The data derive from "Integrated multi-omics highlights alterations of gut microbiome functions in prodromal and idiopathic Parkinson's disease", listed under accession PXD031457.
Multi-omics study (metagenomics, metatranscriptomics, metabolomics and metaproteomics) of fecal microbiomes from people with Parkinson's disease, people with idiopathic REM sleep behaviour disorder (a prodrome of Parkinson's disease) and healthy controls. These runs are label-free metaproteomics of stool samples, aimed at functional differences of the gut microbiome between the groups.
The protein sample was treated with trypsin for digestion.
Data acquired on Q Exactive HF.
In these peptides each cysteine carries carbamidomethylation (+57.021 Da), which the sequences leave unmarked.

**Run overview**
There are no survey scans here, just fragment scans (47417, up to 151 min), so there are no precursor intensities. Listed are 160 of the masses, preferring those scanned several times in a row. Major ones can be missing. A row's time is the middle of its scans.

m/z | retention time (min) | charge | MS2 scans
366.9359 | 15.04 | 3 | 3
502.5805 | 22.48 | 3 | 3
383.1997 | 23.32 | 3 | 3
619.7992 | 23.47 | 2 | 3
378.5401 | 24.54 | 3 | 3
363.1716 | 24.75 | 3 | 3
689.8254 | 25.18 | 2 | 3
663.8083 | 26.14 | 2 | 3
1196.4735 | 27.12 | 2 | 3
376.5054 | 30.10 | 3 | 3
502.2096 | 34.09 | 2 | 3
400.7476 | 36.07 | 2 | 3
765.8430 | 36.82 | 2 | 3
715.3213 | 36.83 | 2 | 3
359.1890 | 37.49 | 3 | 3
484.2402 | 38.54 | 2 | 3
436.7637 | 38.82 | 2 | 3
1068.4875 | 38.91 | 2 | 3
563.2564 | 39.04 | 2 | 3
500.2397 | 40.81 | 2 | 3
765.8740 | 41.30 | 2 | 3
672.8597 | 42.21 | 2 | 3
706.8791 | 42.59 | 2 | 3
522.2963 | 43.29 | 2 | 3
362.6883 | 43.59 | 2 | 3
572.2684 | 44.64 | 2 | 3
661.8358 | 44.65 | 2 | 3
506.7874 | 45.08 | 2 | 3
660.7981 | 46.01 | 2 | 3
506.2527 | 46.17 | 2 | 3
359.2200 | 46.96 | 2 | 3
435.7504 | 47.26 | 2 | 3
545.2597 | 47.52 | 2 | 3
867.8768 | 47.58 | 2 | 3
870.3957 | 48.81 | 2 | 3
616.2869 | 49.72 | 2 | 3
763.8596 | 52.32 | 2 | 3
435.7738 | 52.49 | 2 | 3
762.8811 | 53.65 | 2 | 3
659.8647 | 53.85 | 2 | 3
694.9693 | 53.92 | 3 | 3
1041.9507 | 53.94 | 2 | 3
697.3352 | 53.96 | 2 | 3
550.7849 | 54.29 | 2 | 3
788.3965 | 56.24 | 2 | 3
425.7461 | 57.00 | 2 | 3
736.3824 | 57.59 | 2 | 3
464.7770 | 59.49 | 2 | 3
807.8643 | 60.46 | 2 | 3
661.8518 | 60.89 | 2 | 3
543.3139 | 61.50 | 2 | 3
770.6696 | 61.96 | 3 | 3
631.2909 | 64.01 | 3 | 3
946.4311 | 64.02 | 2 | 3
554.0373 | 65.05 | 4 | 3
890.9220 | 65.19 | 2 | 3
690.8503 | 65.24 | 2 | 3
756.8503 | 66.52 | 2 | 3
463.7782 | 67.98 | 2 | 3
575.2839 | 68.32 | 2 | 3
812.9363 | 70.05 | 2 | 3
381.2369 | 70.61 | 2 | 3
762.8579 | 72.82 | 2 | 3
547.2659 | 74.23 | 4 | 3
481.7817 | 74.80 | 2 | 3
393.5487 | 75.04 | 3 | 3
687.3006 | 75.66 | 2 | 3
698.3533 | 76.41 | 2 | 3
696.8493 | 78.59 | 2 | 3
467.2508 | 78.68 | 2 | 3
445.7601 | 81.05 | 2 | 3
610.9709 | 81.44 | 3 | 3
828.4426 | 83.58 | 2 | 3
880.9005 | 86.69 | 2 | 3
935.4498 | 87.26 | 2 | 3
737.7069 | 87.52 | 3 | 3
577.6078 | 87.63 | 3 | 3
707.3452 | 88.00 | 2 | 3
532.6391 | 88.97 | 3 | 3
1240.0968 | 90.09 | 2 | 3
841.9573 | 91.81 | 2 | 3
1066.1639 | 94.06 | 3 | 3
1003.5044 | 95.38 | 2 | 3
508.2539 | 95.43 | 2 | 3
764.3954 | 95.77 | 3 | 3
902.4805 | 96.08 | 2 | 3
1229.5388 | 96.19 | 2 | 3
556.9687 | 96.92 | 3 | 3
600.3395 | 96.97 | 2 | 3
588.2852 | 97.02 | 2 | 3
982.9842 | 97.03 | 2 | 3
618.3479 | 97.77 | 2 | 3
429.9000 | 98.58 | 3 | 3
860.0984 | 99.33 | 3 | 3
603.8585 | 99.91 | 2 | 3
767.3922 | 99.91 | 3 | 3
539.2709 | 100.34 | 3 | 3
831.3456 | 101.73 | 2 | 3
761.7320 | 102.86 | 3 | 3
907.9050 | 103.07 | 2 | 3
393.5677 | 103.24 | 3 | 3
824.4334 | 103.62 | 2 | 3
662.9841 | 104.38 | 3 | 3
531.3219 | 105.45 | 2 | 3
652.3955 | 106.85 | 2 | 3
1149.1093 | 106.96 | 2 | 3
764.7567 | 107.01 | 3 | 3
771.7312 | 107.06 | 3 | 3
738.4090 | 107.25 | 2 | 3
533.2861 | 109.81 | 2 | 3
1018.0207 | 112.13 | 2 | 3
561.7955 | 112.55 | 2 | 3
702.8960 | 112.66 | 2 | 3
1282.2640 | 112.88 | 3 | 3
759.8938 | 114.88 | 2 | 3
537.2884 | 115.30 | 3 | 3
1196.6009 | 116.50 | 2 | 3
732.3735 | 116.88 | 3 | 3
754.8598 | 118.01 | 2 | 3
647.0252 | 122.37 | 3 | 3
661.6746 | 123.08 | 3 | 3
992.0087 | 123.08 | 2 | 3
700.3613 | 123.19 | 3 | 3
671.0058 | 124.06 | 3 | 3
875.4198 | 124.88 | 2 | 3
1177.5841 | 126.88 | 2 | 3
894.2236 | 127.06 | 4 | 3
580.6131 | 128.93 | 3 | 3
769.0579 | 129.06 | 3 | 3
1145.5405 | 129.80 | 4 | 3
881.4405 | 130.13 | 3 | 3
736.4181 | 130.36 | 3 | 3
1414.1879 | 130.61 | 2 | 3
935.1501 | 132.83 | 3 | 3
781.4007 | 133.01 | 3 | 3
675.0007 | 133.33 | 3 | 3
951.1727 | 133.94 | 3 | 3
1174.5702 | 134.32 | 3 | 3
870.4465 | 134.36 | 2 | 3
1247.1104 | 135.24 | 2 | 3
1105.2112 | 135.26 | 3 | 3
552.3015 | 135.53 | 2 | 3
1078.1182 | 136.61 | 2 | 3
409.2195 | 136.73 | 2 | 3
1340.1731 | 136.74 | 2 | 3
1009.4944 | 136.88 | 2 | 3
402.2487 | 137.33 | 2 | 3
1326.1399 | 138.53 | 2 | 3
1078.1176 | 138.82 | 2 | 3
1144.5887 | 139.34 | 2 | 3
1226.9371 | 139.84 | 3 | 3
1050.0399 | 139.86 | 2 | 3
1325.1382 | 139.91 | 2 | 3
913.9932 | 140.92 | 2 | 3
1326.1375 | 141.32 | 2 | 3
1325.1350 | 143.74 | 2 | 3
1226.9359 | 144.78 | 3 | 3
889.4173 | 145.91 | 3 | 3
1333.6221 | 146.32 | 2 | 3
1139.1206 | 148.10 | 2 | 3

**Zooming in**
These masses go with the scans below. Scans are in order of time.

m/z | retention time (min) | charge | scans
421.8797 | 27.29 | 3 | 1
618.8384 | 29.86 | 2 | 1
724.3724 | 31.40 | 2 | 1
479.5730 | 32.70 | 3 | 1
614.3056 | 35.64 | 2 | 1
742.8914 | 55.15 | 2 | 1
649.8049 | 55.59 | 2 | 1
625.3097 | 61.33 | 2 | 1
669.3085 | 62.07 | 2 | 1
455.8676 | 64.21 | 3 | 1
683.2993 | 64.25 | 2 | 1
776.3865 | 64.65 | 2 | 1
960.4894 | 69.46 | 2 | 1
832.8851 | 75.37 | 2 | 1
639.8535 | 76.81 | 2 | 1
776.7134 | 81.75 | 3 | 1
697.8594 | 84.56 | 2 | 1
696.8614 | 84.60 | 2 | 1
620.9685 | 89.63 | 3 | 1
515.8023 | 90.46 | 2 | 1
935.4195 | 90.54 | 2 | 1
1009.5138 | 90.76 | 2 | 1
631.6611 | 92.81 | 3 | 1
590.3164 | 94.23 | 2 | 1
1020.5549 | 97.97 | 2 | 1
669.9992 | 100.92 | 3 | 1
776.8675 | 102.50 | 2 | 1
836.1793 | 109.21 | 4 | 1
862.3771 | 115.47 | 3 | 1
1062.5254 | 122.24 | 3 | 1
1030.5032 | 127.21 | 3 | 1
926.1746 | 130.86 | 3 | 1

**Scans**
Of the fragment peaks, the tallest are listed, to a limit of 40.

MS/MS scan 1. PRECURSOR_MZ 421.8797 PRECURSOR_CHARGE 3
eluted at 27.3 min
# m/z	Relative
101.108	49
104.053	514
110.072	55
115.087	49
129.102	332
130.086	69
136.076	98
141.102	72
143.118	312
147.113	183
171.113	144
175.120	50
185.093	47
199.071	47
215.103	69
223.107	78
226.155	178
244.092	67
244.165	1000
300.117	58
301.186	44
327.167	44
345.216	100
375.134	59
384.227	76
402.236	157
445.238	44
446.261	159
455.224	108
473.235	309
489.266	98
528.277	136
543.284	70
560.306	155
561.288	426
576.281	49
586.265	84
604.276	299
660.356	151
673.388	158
Candidate: KTDAGMVDTTPK, 99%
Ion assignments: 244.165 (y2); 104.053 (M immonium); 561.288 (y5); 129.102 (y1-H2O); 473.235 (b5); 604.276 (b6); 147.113 (y1); 226.155 (y2-H2O); 446.261 (y4); 660.356 (y6); 455.224 (b5-H2O); 345.216 (y3); 586.265 (b6-H2O); 215.103 (VD internal); 130.086 (y1-NH3); 244.092 (DAG internal); 375.134 (DAGM internal); 576.281 (a6); 101.108 (a1); 327.167 (b3-H2O); 445.238 (a5)

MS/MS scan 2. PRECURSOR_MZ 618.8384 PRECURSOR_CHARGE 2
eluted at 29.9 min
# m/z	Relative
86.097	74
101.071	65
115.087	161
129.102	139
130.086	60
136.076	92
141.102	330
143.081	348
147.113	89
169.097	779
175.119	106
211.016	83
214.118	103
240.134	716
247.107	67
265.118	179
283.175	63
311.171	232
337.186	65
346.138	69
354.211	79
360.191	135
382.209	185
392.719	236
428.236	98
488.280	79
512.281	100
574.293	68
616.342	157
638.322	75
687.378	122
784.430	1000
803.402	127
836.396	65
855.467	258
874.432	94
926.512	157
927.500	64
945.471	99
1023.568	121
Candidate: no peptide assigned

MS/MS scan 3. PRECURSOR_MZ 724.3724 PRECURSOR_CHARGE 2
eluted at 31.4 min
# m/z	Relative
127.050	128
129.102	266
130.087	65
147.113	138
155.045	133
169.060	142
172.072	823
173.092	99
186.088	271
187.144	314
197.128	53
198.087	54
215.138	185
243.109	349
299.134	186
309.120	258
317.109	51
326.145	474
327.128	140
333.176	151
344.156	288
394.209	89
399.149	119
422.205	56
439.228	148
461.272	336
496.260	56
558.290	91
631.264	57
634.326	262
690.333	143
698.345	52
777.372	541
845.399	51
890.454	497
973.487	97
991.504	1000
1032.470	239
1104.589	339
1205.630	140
Candidate: GNATITLSNDKGEK, 99%
Ion assignments: 991.504 (y9); 172.072 (b2); 777.372 (y7); 890.454 (y8); 326.145 (b4-H2O); 243.109 (b3); 1104.589 (y10); 461.272 (y4); 187.144 (TI-CO internal); 344.156 (b4); 186.088 (NA internal); 129.102 (y1-H2O); 215.138 (TI internal); 333.176 (y3); 439.228 (b5-H2O); 327.128 (b4-NH3); 1205.630 (y11); 147.113 (y1); 155.045 (b2-NH3); 173.092 (AT internal); 973.487 (y9-H2O); 558.290 (b6); 130.087 (y1-NH3); 496.260 (y9++); 197.128 (TI-H2O internal); 317.109 (SND internal)

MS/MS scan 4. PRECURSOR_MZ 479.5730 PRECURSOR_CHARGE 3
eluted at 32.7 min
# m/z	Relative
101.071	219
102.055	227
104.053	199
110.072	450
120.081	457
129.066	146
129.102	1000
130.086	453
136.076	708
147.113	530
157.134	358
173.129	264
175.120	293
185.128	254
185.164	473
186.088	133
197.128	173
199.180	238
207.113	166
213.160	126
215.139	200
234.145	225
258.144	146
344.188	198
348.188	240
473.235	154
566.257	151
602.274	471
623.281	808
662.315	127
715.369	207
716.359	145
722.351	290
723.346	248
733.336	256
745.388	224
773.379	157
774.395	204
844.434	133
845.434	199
Candidate: TDKQEIVGSMNSK, 99%
Ion assignments: 129.102 (y1-H2O); 623.281 (y6); 147.113 (y1); 602.274 (b5); 130.086 (y1-NH3); 722.351 (y7); 348.188 (y3); 102.055 (E immonium); 234.145 (y2); 101.071 (Q immonium); 715.369 (b6); 104.053 (M immonium); 473.235 (b4); 566.257 (y5)

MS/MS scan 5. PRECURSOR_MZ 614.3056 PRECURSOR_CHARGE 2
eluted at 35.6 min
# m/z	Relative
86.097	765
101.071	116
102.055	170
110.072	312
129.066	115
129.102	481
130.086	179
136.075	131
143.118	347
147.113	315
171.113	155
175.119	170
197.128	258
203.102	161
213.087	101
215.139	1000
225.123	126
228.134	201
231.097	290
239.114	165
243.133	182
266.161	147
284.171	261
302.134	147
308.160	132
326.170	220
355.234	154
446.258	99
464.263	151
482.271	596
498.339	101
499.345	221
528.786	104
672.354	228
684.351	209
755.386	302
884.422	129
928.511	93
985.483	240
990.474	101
Candidate: EITEAAMPTHK, 99%
Ion assignments: 215.139 (a2); 86.097 (L/I immonium); 482.271 (y4); 129.102 (y1-H2O); 147.113 (y1); 110.072 (H immonium); 755.386 (y7); 231.097 (TE internal); 284.171 (y2); 985.483 (y9); 326.170 (b3-H2O); 684.351 (y6); 243.133 (b2); 130.086 (y1-NH3); 102.055 (a1); 239.114 (TH internal); 203.102 (TE-CO internal); 464.263 (y4-H2O); 302.134 (TEA internal); 266.161 (y2-H2O); 884.422 (y8); 225.123 (b2-H2O); 213.087 (TE-H2O internal)

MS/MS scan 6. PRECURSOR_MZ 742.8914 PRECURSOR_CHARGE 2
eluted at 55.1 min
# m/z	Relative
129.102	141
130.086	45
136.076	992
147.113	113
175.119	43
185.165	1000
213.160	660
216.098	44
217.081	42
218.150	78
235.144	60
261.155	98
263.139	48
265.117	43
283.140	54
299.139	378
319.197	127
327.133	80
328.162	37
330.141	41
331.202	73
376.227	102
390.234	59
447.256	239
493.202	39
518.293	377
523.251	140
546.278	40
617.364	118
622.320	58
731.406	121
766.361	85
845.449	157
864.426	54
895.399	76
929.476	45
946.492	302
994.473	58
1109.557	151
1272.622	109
Candidate: LVYYTNNVAGATAK, 99%
Ion assignments: 185.165 (a2); 136.076 (Y immonium); 213.160 (b2); 299.139 (YY-CO internal); 518.293 (y6); 946.492 (y10); 447.256 (y5); 845.449 (y9); 1109.557 (y11); 129.102 (y1-H2O); 319.197 (y3); 731.406 (y8); 617.364 (y7); 147.113 (y1); 1272.622 (y12); 376.227 (b3); 327.133 (YY internal); 218.150 (y2); 235.144 (VY-CO internal); 390.234 (y4); 622.320 (b5-H2O); 263.139 (VY internal); 929.476 (y10-NH3); 130.086 (y1-NH3); 216.098 (TN internal); 265.117 (YT internal); 330.141 (TNN internal); 546.278 (y11-H2O++); 493.202 (YTNN internal); 328.162 (NNV internal)

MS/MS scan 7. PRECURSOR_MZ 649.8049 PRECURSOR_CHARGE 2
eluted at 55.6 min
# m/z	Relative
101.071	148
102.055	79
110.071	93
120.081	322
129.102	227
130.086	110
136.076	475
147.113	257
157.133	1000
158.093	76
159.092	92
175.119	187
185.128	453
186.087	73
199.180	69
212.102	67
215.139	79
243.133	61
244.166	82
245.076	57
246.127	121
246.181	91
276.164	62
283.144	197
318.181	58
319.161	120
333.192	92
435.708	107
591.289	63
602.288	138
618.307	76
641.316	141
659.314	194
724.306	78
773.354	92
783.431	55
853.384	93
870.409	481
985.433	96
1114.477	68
Candidate: ALEDPNGPWGDK, 99%
Ion assignments: 157.133 (a2); 870.409 (y8); 185.128 (b2); 147.113 (y1); 129.102 (y1-H2O); 659.314 (y6); 602.288 (y5); 319.161 (y3); 130.086 (y1-NH3); 435.708 (y8++); 985.433 (y9); 853.384 (y8-NH3); 159.092 (W immonium); 773.354 (y7); 102.055 (E immonium); 215.139 (LE-CO internal); 1114.477 (y10); 212.102 (PN internal); 243.133 (LE internal); 245.076 (ED internal)

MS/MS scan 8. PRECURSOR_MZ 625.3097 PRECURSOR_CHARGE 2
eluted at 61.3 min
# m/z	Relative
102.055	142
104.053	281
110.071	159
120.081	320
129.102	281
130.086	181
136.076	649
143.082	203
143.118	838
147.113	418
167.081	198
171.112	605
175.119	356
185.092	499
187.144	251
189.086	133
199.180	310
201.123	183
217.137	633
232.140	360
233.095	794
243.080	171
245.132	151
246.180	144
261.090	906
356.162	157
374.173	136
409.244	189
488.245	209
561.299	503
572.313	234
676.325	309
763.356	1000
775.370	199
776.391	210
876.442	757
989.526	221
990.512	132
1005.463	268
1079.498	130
Candidate: VASTDGFYYVK, 99%
Ion assignments: 143.118 (a2); 136.076 (Y immonium); 171.112 (b2); 147.113 (y1); 120.081 (F immonium); 129.102 (y1-H2O); 776.391 (y6); 409.244 (y3); 130.086 (y1-NH3); 246.180 (y2); 1079.498 (y9)

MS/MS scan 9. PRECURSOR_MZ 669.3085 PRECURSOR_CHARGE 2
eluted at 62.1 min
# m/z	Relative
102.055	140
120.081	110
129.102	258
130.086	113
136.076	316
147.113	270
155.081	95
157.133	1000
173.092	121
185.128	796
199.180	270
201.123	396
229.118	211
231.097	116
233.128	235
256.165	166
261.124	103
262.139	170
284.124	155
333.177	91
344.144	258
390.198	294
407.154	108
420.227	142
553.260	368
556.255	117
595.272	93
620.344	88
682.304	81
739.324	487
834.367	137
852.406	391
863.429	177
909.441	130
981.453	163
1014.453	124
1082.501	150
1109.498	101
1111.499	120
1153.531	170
Candidate: VEDMGADSLCIK, 99%
Ion assignments: 201.123 (a2); 147.113 (y1); 129.102 (y1-H2O); 344.144 (b3); 229.118 (b2); 863.429 (y8); 420.227 (y3); 102.055 (E immonium); 130.086 (y1-NH3); 1109.498 (y10); 620.344 (y5)
Likely interfering peptide: ALATELGEYGADK/2 at m/z 669.33, with 185.128 (b2); 256.165 (b3); 262.139 (y2); 333.177 (y3); 390.198 (y4); 553.260 (y5); 682.304 (y6); 739.324 (y7); 852.406 (y8); 981.453 (y9); 1082.501 (y10); 1153.531 (y11)

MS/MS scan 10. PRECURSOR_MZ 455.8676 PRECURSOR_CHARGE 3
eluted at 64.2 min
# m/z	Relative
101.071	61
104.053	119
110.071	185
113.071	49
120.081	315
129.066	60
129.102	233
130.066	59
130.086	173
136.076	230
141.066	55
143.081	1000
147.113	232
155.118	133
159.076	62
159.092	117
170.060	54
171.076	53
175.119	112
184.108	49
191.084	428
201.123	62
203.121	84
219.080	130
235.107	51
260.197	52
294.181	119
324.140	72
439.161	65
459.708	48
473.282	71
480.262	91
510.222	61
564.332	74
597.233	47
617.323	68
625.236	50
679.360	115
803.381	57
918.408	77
Candidate: SMAGTDADHWFK, 99%
Ion assignments: 191.084 (a2); 120.081 (F immonium); 129.102 (y1-H2O); 147.113 (y1); 110.071 (H immonium); 130.086 (y1-NH3); 219.080 (b2); 104.053 (M immonium); 294.181 (y2); 159.092 (W immonium); 480.262 (y3); 918.408 (y7); 617.323 (y4); 159.076 (GT internal); 101.071 (AG-CO internal); 129.066 (AG internal); 803.381 (y6); 141.066 (GT-H2O internal); 459.708 (y7++)

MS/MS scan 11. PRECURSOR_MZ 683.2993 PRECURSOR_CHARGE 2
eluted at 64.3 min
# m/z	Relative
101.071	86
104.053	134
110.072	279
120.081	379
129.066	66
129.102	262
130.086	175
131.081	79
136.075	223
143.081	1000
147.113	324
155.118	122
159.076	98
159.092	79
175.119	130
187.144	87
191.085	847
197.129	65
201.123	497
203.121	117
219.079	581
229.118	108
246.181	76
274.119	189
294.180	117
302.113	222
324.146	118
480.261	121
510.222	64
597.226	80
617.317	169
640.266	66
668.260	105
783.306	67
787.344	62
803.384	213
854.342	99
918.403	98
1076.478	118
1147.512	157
The same neutral mass as scan 10, at another charge and at about the same time. Recurring here: that scan's b2, y1, y2, y3, y4, y6 and y7.
Candidate: SMAGTDADHWFK, 99%
Ion assignments: 191.085 (a2); 219.079 (b2); 120.081 (F immonium); 147.113 (y1); 110.072 (H immonium); 129.102 (y1-H2O); 803.384 (y6); 130.086 (y1-NH3); 617.317 (y4); 1147.512 (y10); 104.053 (M immonium); 480.261 (y3); 1076.478 (y9); 324.146 (HW internal); 294.180 (y2); 159.076 (GT internal); 918.403 (y7); 101.071 (AG-CO internal); 131.081 (GT-CO internal); 159.092 (W immonium); 129.066 (AG internal)

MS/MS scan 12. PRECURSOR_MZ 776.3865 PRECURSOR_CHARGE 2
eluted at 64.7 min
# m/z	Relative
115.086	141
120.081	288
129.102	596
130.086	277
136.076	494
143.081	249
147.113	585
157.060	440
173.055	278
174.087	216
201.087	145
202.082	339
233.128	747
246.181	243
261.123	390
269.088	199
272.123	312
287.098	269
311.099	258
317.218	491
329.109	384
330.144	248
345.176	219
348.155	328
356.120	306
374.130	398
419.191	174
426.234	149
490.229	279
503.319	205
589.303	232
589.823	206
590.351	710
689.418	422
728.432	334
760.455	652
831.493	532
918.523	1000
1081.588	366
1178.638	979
Candidate: GDNSPYSAAVSSVAVK, 99%
Ion assignments: 918.523 (y10); 1178.638 (y12); 233.128 (PY-CO internal); 590.351 (y6); 760.455 (y8); 129.102 (y1-H2O); 147.113 (y1); 831.493 (y9); 136.076 (Y immonium); 317.218 (y3); 689.418 (y7); 374.130 (b4); 261.123 (PY internal); 1081.588 (y11); 202.082 (NS internal); 348.155 (SPY internal); 356.120 (b4-H2O); 490.229 (PYSAA internal); 173.055 (b2); 130.086 (y1-NH3); 287.098 (b3); 143.081 (AA internal); 330.144 (SPY-H2O internal); 246.181 (y2); 345.176 (AVSS internal); 174.087 (NS-CO internal); 589.823 (y12++); 503.319 (y5); 269.088 (b3-H2O); 419.191 (PYSA internal); 115.086 (AA-CO internal)

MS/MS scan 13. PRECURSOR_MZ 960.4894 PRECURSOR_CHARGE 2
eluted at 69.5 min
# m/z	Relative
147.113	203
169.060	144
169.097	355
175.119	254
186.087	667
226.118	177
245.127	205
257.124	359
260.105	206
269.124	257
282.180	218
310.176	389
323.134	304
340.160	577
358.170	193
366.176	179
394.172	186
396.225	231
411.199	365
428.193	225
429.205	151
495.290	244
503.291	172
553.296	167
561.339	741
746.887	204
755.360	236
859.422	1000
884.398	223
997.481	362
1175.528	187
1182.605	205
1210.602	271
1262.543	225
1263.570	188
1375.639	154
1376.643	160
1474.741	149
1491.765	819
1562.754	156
Candidate: ANATAPAINVIESDKDYK, 99%
Ion assignments: 1491.765 (y13); 186.087 (b2); 340.160 (b4-H2O); 310.176 (y2); 411.199 (b5-H2O); 997.481 (y8); 257.124 (b3); 169.097 (AP internal); 1210.602 (y10); 495.290 (PAINV internal); 755.360 (y6); 396.225 (PAIN internal); 884.398 (y7); 282.180 (PAI internal); 147.113 (y1); 358.170 (b4); 553.296 (y4); 429.205 (b5); 1474.741 (y13-NH3); 169.060 (b2-NH3)

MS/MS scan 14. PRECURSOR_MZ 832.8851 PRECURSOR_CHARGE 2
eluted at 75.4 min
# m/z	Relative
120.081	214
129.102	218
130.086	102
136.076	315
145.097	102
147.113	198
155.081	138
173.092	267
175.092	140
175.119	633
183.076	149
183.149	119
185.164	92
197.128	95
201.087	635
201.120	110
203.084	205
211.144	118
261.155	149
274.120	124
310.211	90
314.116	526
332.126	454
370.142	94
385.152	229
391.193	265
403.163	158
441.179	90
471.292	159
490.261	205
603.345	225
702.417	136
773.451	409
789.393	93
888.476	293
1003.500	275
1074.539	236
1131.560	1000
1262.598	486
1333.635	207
Candidate: EAMAMGADDAVLVTDR, 99%
Ion assignments: 1131.560 (y11); 201.087 (b2); 175.119 (y1); 314.116 (b3-H2O); 1262.598 (y12); 332.126 (b3); 773.451 (y7); 888.476 (y8); 1003.500 (y9); 173.092 (a2); 391.193 (y3); 1074.539 (y10); 385.152 (b4-H2O); 603.345 (y5); 1333.635 (y13); 203.084 (AM internal); 490.261 (y4); 403.163 (b4); 183.076 (b2-H2O); 702.417 (y6); 274.120 (AMA internal)

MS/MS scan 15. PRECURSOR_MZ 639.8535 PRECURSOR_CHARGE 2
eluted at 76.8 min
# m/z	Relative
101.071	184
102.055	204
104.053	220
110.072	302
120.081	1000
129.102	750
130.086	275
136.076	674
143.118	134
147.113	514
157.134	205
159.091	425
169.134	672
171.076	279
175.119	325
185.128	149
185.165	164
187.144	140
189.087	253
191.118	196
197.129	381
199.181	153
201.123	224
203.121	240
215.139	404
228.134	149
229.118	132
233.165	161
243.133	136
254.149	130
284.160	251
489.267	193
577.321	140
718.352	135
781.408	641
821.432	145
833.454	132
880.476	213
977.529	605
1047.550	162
Candidate: STIPVGFTESIK, 95%
Ion assignments: 120.081 (F immonium); 129.102 (y1-H2O); 781.408 (y7); 977.529 (y9); 147.113 (y1); 171.076 (b2-H2O); 130.086 (y1-NH3); 189.087 (b2); 284.160 (b3-H2O); 880.476 (y8); 102.055 (E immonium); 489.267 (y9++); 577.321 (y5); 254.149 (PVG internal)

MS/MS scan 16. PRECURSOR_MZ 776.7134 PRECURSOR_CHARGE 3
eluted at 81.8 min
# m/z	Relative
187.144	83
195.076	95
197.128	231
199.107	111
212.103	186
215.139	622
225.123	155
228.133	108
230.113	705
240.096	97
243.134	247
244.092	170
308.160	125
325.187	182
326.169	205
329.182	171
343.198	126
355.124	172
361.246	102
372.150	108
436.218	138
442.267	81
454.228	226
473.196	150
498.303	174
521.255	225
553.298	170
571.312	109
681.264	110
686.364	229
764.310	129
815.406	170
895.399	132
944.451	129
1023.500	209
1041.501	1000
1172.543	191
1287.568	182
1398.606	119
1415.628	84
Candidate: ELTQVLTQQDMPEEGMHTIK, 99%
Ion assignments: 1041.501 (y9); 230.113 (TQ internal); 215.139 (a2); 243.134 (b2); 686.364 (y6); 454.228 (b4-H2O); 521.255 (y9++); 1023.500 (y9-H2O); 326.169 (b3-H2O); 1172.543 (y10); 212.103 (TQ-H2O internal); 325.187 (LTQ-H2O internal); 1287.568 (y11); 498.303 (y4); 329.182 (TQV internal); 553.298 (b5-H2O); 815.406 (y7); 244.092 (QD internal); 225.123 (b2-H2O); 473.196 (TQQD internal); 944.451 (y8); 343.198 (LTQ internal); 1398.606 (y12-NH3); 681.264 (PEEGMH internal); 571.312 (b5); 372.150 (QQD internal); 228.133 (QV internal); 361.246 (y3); 1415.628 (y12); 442.267 (LTQV internal)

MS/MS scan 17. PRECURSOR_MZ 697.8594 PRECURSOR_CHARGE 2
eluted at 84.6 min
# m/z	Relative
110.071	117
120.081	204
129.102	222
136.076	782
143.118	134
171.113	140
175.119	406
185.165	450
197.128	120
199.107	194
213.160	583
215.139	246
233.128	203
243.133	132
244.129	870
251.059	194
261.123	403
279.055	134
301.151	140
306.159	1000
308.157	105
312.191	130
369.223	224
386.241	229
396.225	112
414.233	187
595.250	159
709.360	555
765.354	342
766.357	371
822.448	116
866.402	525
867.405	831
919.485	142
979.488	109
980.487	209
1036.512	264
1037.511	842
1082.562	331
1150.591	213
Candidate: SGVLGITGISSDMR with an M+2 precursor, 90%
Ion assignments: 306.159 (y2); 244.129 (b3); 1037.511 (y10 isotope); 867.405 (y8 isotope); 866.402 (y8); 175.119 (y1); 766.357 (y7 isotope); 765.354 (y7); 1036.512 (y10); 386.241 (a5); 980.487 (y9 isotope); 414.233 (b5); 595.250 (y5); 396.225 (b5-H2O); 979.488 (y9)

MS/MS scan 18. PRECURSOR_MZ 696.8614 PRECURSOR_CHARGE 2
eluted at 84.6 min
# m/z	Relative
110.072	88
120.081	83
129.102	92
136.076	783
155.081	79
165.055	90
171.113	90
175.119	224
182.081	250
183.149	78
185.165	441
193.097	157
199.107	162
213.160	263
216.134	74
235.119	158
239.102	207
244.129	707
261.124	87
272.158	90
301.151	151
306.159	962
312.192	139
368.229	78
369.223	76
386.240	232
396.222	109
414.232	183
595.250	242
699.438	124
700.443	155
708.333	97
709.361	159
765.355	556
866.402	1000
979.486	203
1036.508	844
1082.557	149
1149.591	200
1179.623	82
Candidate: SGVLGITGISSDMR, 99%
Ion assignments: 866.402 (y8); 306.159 (y2); 1036.508 (y10); 244.129 (b3); 765.355 (y7); 185.165 (VL-CO internal); 213.160 (VL internal); 595.250 (y5); 386.240 (a5); 175.119 (y1); 979.486 (y9); 1149.591 (y11); 414.232 (b5); 396.222 (b5-H2O); 708.333 (y6); 171.113 (LG internal); 272.158 (GIT internal); 216.134 (a3)

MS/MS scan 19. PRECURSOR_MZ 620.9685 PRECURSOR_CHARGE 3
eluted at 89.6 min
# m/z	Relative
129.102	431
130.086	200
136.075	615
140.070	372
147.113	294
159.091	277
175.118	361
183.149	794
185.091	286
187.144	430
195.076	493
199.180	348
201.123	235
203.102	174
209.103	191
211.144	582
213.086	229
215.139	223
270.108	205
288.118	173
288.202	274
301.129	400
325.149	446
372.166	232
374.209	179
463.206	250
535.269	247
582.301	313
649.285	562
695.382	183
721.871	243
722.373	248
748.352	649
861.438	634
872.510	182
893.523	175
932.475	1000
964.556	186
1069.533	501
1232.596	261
Candidate: ETGEPIYHAIVWQCR with an M+2 precursor, 99%
Ion assignments: 932.475 (y7); 183.149 (PI-CO internal); 748.352 (y5); 861.438 (y6); 136.075 (Y immonium); 211.144 (PI internal); 649.285 (y4); 1069.533 (y8); 325.149 (y4++); 301.129 (YH internal); 175.118 (y1); 582.301 (PIYHA internal); 159.091 (W immonium); 1232.596 (y9); 463.206 (y3); 722.373 (y11++ isotope); 535.269 (y8++); 721.871 (y11++); 372.166 (YHA internal); 213.086 (b2-H2O); 270.108 (b3-H2O); 209.103 (HA internal); 695.382 (PIYHAI internal); 374.209 (PIY internal); 203.102 (a2); 288.118 (b3)

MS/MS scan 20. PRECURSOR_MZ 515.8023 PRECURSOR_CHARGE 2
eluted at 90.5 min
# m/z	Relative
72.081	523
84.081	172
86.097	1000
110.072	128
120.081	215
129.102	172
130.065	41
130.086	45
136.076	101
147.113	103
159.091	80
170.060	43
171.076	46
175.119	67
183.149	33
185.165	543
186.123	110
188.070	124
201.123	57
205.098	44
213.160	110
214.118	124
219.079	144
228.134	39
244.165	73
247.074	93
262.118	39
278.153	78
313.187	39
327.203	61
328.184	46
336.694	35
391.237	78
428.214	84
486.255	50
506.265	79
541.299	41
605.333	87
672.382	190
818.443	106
Candidate: VINVVDLMK, 99%
Ion assignments: 86.097 (L/I immonium); 185.165 (a2); 72.081 (V immonium); 84.081 (K-NH3 immonium); 129.102 (y1-H2O); 214.118 (NV internal); 213.160 (b2); 186.123 (NV-CO internal); 818.443 (y7); 147.113 (y1); 605.333 (y5); 428.214 (NVVD internal); 506.265 (y4); 391.237 (y3); 278.153 (y2); 327.203 (b3); 328.184 (VDL internal); 130.086 (y1-NH3); 313.187 (NVV internal); 228.134 (IN internal)

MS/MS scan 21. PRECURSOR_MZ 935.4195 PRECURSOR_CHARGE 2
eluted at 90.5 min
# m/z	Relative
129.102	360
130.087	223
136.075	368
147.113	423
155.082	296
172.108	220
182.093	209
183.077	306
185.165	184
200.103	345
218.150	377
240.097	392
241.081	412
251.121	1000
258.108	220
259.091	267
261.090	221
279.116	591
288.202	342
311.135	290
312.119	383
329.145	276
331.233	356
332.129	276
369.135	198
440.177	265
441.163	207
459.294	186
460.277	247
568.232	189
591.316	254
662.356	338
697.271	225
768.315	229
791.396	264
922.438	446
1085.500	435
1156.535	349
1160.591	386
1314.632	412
Candidate: QAEEQQAYMEAMELAK, 99%
Ion assignments: 922.438 (y8); 1085.500 (y9); 147.113 (y1); 241.081 (EE-H2O internal); 240.097 (EQ-H2O internal); 312.119 (b3-NH3); 218.150 (y2); 136.075 (Y immonium); 129.102 (y1-H2O); 331.233 (y3); 1156.535 (y10); 200.103 (b2); 662.356 (y6); 183.077 (b2-NH3); 311.135 (b3-H2O); 329.145 (b3); 332.129 (MEA internal); 259.091 (EE internal); 440.177 (b4-H2O); 791.396 (y7); 591.316 (y5); 460.277 (y4); 768.315 (b7-NH3); 130.087 (y1-NH3); 261.090 (ME internal); 258.108 (EQ internal); 172.108 (a2); 182.093 (b2-H2O); 441.163 (b4-NH3); 568.232 (b5-H2O)

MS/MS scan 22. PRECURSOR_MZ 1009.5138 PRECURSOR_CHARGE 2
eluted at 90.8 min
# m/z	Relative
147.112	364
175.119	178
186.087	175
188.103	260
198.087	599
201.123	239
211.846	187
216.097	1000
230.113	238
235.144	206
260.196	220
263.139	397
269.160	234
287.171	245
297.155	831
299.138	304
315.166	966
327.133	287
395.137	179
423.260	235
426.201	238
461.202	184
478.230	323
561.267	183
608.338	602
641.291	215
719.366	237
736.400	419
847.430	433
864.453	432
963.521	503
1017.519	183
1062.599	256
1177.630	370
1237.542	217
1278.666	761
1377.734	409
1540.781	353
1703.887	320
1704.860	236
Candidate: NTVYYVTDVVQQGQYIK, 99%
Ion assignments: 216.097 (b2); 315.166 (b3); 297.155 (b3-H2O); 1278.666 (y11); 608.338 (y5); 198.087 (b2-H2O); 963.521 (y8); 847.430 (y7-NH3); 864.453 (y7); 736.400 (y6); 1377.734 (y12); 263.139 (VY internal); 1177.630 (y10); 147.112 (y1); 1540.781 (y13); 478.230 (b4); 299.138 (YY-CO internal); 327.133 (YY internal); 188.103 (a2); 1062.599 (y9); 287.171 (a3); 201.123 (TV internal); 426.201 (VYY internal); 719.366 (y6-NH3); 423.260 (y3); 260.196 (y2); 641.291 (b5); 235.144 (VY-CO internal); 461.202 (b4-NH3); 186.087 (QG internal)

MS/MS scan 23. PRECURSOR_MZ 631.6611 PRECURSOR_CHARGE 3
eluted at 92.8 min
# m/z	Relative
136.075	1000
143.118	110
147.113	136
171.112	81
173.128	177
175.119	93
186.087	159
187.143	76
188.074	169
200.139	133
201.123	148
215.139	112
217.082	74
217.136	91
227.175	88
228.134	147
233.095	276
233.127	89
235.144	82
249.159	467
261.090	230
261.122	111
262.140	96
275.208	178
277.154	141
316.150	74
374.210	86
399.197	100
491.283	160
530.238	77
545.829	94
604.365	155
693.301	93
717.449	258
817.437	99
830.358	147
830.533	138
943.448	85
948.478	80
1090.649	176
Candidate: MEANLEDPYILITDKK, 99%
Ion assignments: 136.075 (Y immonium); 249.159 (YI-CO internal); 233.095 (a2); 717.449 (y6); 261.090 (b2); 275.208 (y2); 1090.649 (y9); 491.283 (y4); 186.087 (AN internal); 604.365 (y5); 228.134 (NL internal); 277.154 (YI internal); 830.533 (y7); 147.113 (y1); 200.139 (NL-CO internal); 215.139 (IT internal); 261.122 (PY internal); 545.829 (y9++); 233.127 (PY-CO internal); 227.175 (IL internal); 374.210 (PYI internal); 187.143 (IT-CO internal); 217.082 (TD internal)

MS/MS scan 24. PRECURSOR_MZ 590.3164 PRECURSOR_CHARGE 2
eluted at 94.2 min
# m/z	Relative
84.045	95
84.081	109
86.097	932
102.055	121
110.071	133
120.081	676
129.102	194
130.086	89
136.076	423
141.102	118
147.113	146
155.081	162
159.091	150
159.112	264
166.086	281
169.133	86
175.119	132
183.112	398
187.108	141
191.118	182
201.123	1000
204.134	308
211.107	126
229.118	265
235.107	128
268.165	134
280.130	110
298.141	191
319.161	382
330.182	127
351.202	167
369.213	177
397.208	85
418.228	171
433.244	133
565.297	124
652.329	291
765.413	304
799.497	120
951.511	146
Candidate: EVSVLSFVDGK, 99%
Ion assignments: 201.123 (a2); 86.097 (L/I immonium); 120.081 (F immonium); 319.161 (y3); 204.134 (y2); 765.413 (y7); 652.329 (y6); 229.118 (b2); 129.102 (y1-H2O); 298.141 (b3-H2O); 418.228 (y4); 951.511 (y9); 147.113 (y1); 187.108 (y2-NH3); 235.107 (SF internal); 211.107 (b2-H2O); 565.297 (y5); 102.055 (a1); 84.081 (K-NH3 immonium); 84.045 (E-H2O immonium); 130.086 (y1-NH3); 397.208 (b4-H2O)

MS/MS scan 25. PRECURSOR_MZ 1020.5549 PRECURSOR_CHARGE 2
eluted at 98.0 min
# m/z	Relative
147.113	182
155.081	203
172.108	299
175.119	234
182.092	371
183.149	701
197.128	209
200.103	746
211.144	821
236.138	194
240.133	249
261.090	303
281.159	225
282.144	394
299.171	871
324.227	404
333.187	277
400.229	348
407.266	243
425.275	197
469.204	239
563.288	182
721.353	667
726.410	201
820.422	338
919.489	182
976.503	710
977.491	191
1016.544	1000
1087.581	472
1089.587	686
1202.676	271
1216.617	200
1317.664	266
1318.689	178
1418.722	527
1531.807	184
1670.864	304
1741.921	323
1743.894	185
Candidate: QAVPLLTTEAPVVGTGMEVK, 99%
Ion assignments: 1016.544 (y10); 299.171 (b3); 211.144 (PL internal); 200.103 (b2); 183.149 (PL-CO internal); 721.353 (y7); 1418.722 (y14); 1087.581 (y11); 324.227 (PLL internal); 282.144 (b3-NH3); 182.092 (b2-H2O); 820.422 (y8); 261.090 (ME internal); 172.108 (a2); 1202.676 (b12-H2O); 1317.664 (y13); 281.159 (b3-H2O); 197.128 (VP internal); 1216.617 (y12); 425.275 (PLLT internal); 1531.807 (y15); 919.489 (y9); 563.288 (y5); 147.113 (y1)

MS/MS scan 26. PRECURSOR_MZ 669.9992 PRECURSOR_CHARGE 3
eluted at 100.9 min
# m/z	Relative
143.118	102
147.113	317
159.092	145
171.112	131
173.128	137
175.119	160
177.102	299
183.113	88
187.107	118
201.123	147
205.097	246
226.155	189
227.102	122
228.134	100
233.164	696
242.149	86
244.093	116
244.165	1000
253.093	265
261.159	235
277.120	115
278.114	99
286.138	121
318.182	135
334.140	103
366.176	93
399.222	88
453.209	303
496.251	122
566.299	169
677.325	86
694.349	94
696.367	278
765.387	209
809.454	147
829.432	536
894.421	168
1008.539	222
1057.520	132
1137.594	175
Candidate: IFGFENYEAQISLHDPK, 99%
Ion assignments: 244.165 (y2); 233.164 (a2); 147.113 (y1); 453.209 (SLHD internal); 177.102 (FG-CO internal); 696.367 (y6); 253.093 (HD internal); 205.097 (FG internal); 261.159 (b2); 1008.539 (y9); 226.155 (y2-H2O); 1137.594 (y10); 809.454 (y7); 201.123 (IS internal); 173.128 (IS-CO internal); 318.182 (b3); 496.251 (y4); 244.093 (EN internal); 277.120 (FE internal); 334.140 (GFE internal); 278.114 (NY internal); 366.176 (LHD internal); 183.113 (IS-H2O internal); 242.149 (QI internal)

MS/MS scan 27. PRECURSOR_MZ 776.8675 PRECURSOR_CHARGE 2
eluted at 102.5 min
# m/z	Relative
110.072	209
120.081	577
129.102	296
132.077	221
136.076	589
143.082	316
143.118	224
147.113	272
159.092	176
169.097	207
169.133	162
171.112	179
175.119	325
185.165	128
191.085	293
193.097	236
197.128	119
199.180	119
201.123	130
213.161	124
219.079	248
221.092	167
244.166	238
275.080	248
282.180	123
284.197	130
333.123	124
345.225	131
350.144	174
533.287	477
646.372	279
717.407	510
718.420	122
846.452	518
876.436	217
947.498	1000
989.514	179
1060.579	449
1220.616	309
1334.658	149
Candidate: SMNCLTEALGMGLR, 99%
Ion assignments: 947.498 (y9); 846.452 (y8); 717.407 (y7); 533.287 (y5); 1060.579 (y10); 175.119 (y1); 1220.616 (y11); 191.085 (a2); 646.372 (y6); 275.080 (NC internal); 219.079 (b2); 143.118 (LG-CO internal); 171.112 (LG internal); 1334.658 (y12); 345.225 (y3); 333.123 (b3)

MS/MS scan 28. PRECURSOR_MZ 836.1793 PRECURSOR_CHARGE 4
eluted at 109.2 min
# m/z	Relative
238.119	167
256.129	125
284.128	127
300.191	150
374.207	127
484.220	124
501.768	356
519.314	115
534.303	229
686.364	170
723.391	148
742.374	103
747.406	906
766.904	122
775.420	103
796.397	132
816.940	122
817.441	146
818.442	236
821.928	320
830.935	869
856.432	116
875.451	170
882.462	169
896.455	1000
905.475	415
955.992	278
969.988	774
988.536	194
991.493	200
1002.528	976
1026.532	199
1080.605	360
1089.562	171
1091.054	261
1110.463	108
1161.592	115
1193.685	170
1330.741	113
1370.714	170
Candidate: TVVLGIRPEDIHDSQMFIEASPSAPMSSVVK with an M+1 precursor, 99%
Ion assignments: 896.455 (b16++); 1002.528 (y10); 747.406 (y7); 830.935 (b15++); 969.988 (b17++); 905.475 (y9); 1080.605 (b10); 501.768 (y10++); 821.928 (b15-H2O++); 1091.054 (b19++); 818.442 (y8); 1026.532 (b18++); 1089.562 (y11); 1193.685 (b11); 238.119 (ASP-H2O internal); 300.191 (b3); 723.391 (b13++); 374.207 (y7++); 256.129 (ASP internal); 484.220 (PSAPM internal); 766.904 (b14++); 519.314 (y5); 1330.741 (b12)

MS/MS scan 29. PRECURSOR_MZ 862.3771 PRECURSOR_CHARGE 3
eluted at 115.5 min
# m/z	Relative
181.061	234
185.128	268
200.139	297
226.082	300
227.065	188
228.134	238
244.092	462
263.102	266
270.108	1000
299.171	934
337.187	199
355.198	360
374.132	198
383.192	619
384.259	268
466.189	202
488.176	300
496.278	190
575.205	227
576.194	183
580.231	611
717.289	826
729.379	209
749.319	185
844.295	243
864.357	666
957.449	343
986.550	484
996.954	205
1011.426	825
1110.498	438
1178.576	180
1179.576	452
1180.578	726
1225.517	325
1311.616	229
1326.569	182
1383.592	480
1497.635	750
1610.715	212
Candidate: QDFDSPGDLINGTDVFFHNMCR, 99%
Ion assignments: 270.108 (PGD internal); 717.289 (y5); 1011.426 (y7); 1497.635 (y12); 864.357 (y6); 383.192 (PGDL internal); 580.231 (y4); 1383.592 (y11); 244.092 (b2); 1110.498 (y8); 1225.517 (y9); 488.176 (b4-H2O); 226.082 (b2-H2O); 200.139 (IN-CO internal); 263.102 (DF internal); 228.134 (IN internal); 575.205 (b5-H2O); 1610.715 (y13); 996.954 (y17++); 466.189 (y3); 374.132 (b3-NH3); 496.278 (PGDLI internal); 227.065 (b2-NH3); 749.319 (y12++); 576.194 (b5-NH3); 1326.569 (y10)

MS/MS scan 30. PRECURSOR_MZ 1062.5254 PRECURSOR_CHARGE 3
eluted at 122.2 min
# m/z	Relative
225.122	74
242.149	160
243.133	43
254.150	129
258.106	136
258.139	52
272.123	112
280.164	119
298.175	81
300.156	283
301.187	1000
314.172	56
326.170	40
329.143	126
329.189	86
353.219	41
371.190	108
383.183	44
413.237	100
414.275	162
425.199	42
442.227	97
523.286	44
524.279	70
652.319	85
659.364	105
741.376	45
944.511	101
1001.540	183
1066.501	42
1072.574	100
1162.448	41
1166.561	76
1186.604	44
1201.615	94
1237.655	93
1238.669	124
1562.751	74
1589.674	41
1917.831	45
Candidate: EGIIQEALVETIGCSGMTHSAAMAAEILPGK with an M+1 precursor, 60%
Ion assignments: 301.187 (y3); 300.156 (b3); 414.275 (y4); 329.143 (QEA internal); 272.123 (AAE internal); 371.190 (IQE internal); 413.237 (b4); 442.227 (IQEA internal); 652.319 (b6-H2O); 524.279 (b5-NH3); 314.172 (EAL internal); 741.376 (b7); 523.286 (b5-H2O)

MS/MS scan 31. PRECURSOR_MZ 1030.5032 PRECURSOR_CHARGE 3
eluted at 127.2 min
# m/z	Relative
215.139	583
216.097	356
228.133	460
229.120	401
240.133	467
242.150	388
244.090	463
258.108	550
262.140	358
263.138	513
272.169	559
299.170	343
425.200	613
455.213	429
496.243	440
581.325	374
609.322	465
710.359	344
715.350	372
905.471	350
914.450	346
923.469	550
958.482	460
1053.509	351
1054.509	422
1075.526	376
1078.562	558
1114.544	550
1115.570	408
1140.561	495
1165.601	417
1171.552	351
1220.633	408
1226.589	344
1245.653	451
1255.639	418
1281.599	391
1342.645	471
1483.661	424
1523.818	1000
Candidate: DPENLKWDEVGAEYVVESTGLFLAYDK with an M+2 precursor, 60%
Ion assignments: 425.200 (y3); 609.322 (y5); 496.243 (y4); 1483.661 (b13); 262.140 (y2); 1226.589 (b10)

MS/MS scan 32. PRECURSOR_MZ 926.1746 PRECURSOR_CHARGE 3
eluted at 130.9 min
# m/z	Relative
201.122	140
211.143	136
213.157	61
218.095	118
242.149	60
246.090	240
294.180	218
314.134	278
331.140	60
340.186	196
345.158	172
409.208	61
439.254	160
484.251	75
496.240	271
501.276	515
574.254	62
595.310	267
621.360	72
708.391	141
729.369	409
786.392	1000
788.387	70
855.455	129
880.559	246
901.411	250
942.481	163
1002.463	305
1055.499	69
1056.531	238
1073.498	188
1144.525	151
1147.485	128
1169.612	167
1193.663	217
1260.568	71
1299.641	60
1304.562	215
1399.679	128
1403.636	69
Candidate: KIPIEVSLPTDLATELNSFIVSDFK, 90%
Ion assignments: 314.134 (PTD internal); 496.240 (y4); 595.310 (y5); 880.559 (b8); 1056.531 (y9); 294.180 (y2); 1193.663 (b11); 340.186 (PIE internal); 1169.612 (y10); 942.481 (y8); 439.254 (PIEV internal); 708.391 (y6); 855.455 (y7); 409.208 (y3)

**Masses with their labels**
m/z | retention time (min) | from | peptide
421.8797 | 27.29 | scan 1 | KTDAGMVDTTPK
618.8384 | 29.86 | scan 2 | no label
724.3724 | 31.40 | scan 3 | GNATITLSNDKGEK
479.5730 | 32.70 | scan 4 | TDKQEIVGSMNSK
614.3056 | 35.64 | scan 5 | EITEAAMPTHK
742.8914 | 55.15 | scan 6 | LVYYTNNVAGATAK
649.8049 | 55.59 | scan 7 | ALEDPNGPWGDK
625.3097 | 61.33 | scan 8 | VASTDGFYYVK
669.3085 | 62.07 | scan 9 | VEDMGADSLCIK
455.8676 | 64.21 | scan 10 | SMAGTDADHWFK
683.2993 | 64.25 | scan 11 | SMAGTDADHWFK
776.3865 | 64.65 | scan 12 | GDNSPYSAAVSSVAVK
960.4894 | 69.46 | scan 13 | ANATAPAINVIESDKDYK
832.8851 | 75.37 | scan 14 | EAMAMGADDAVLVTDR
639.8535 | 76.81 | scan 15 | STIPVGFTESIK
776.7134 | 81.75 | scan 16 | ELTQVLTQQDMPEEGMHTIK
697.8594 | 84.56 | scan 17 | SGVLGITGISSDMR with an M+2 precursor
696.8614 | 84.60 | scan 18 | SGVLGITGISSDMR
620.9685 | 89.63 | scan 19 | ETGEPIYHAIVWQCR with an M+2 precursor
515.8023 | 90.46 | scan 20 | VINVVDLMK
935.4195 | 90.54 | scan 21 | QAEEQQAYMEAMELAK
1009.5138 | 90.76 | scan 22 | NTVYYVTDVVQQGQYIK
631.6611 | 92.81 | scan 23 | MEANLEDPYILITDKK
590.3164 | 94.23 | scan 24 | EVSVLSFVDGK
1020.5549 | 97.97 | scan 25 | QAVPLLTTEAPVVGTGMEVK
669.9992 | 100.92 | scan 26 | IFGFENYEAQISLHDPK
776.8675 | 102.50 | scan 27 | SMNCLTEALGMGLR
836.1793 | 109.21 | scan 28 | TVVLGIRPEDIHDSQMFIEASPSAPMSSVVK with an M+1 precursor
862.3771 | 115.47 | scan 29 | QDFDSPGDLINGTDVFFHNMCR
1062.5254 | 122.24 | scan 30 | EGIIQEALVETIGCSGMTHSAAMAAEILPGK with an M+1 precursor (uncertain)
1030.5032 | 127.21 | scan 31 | DPENLKWDEVGAEYVVESTGLFLAYDK with an M+2 precursor (uncertain)
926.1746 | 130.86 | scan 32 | KIPIEVSLPTDLATELNSFIVSDFK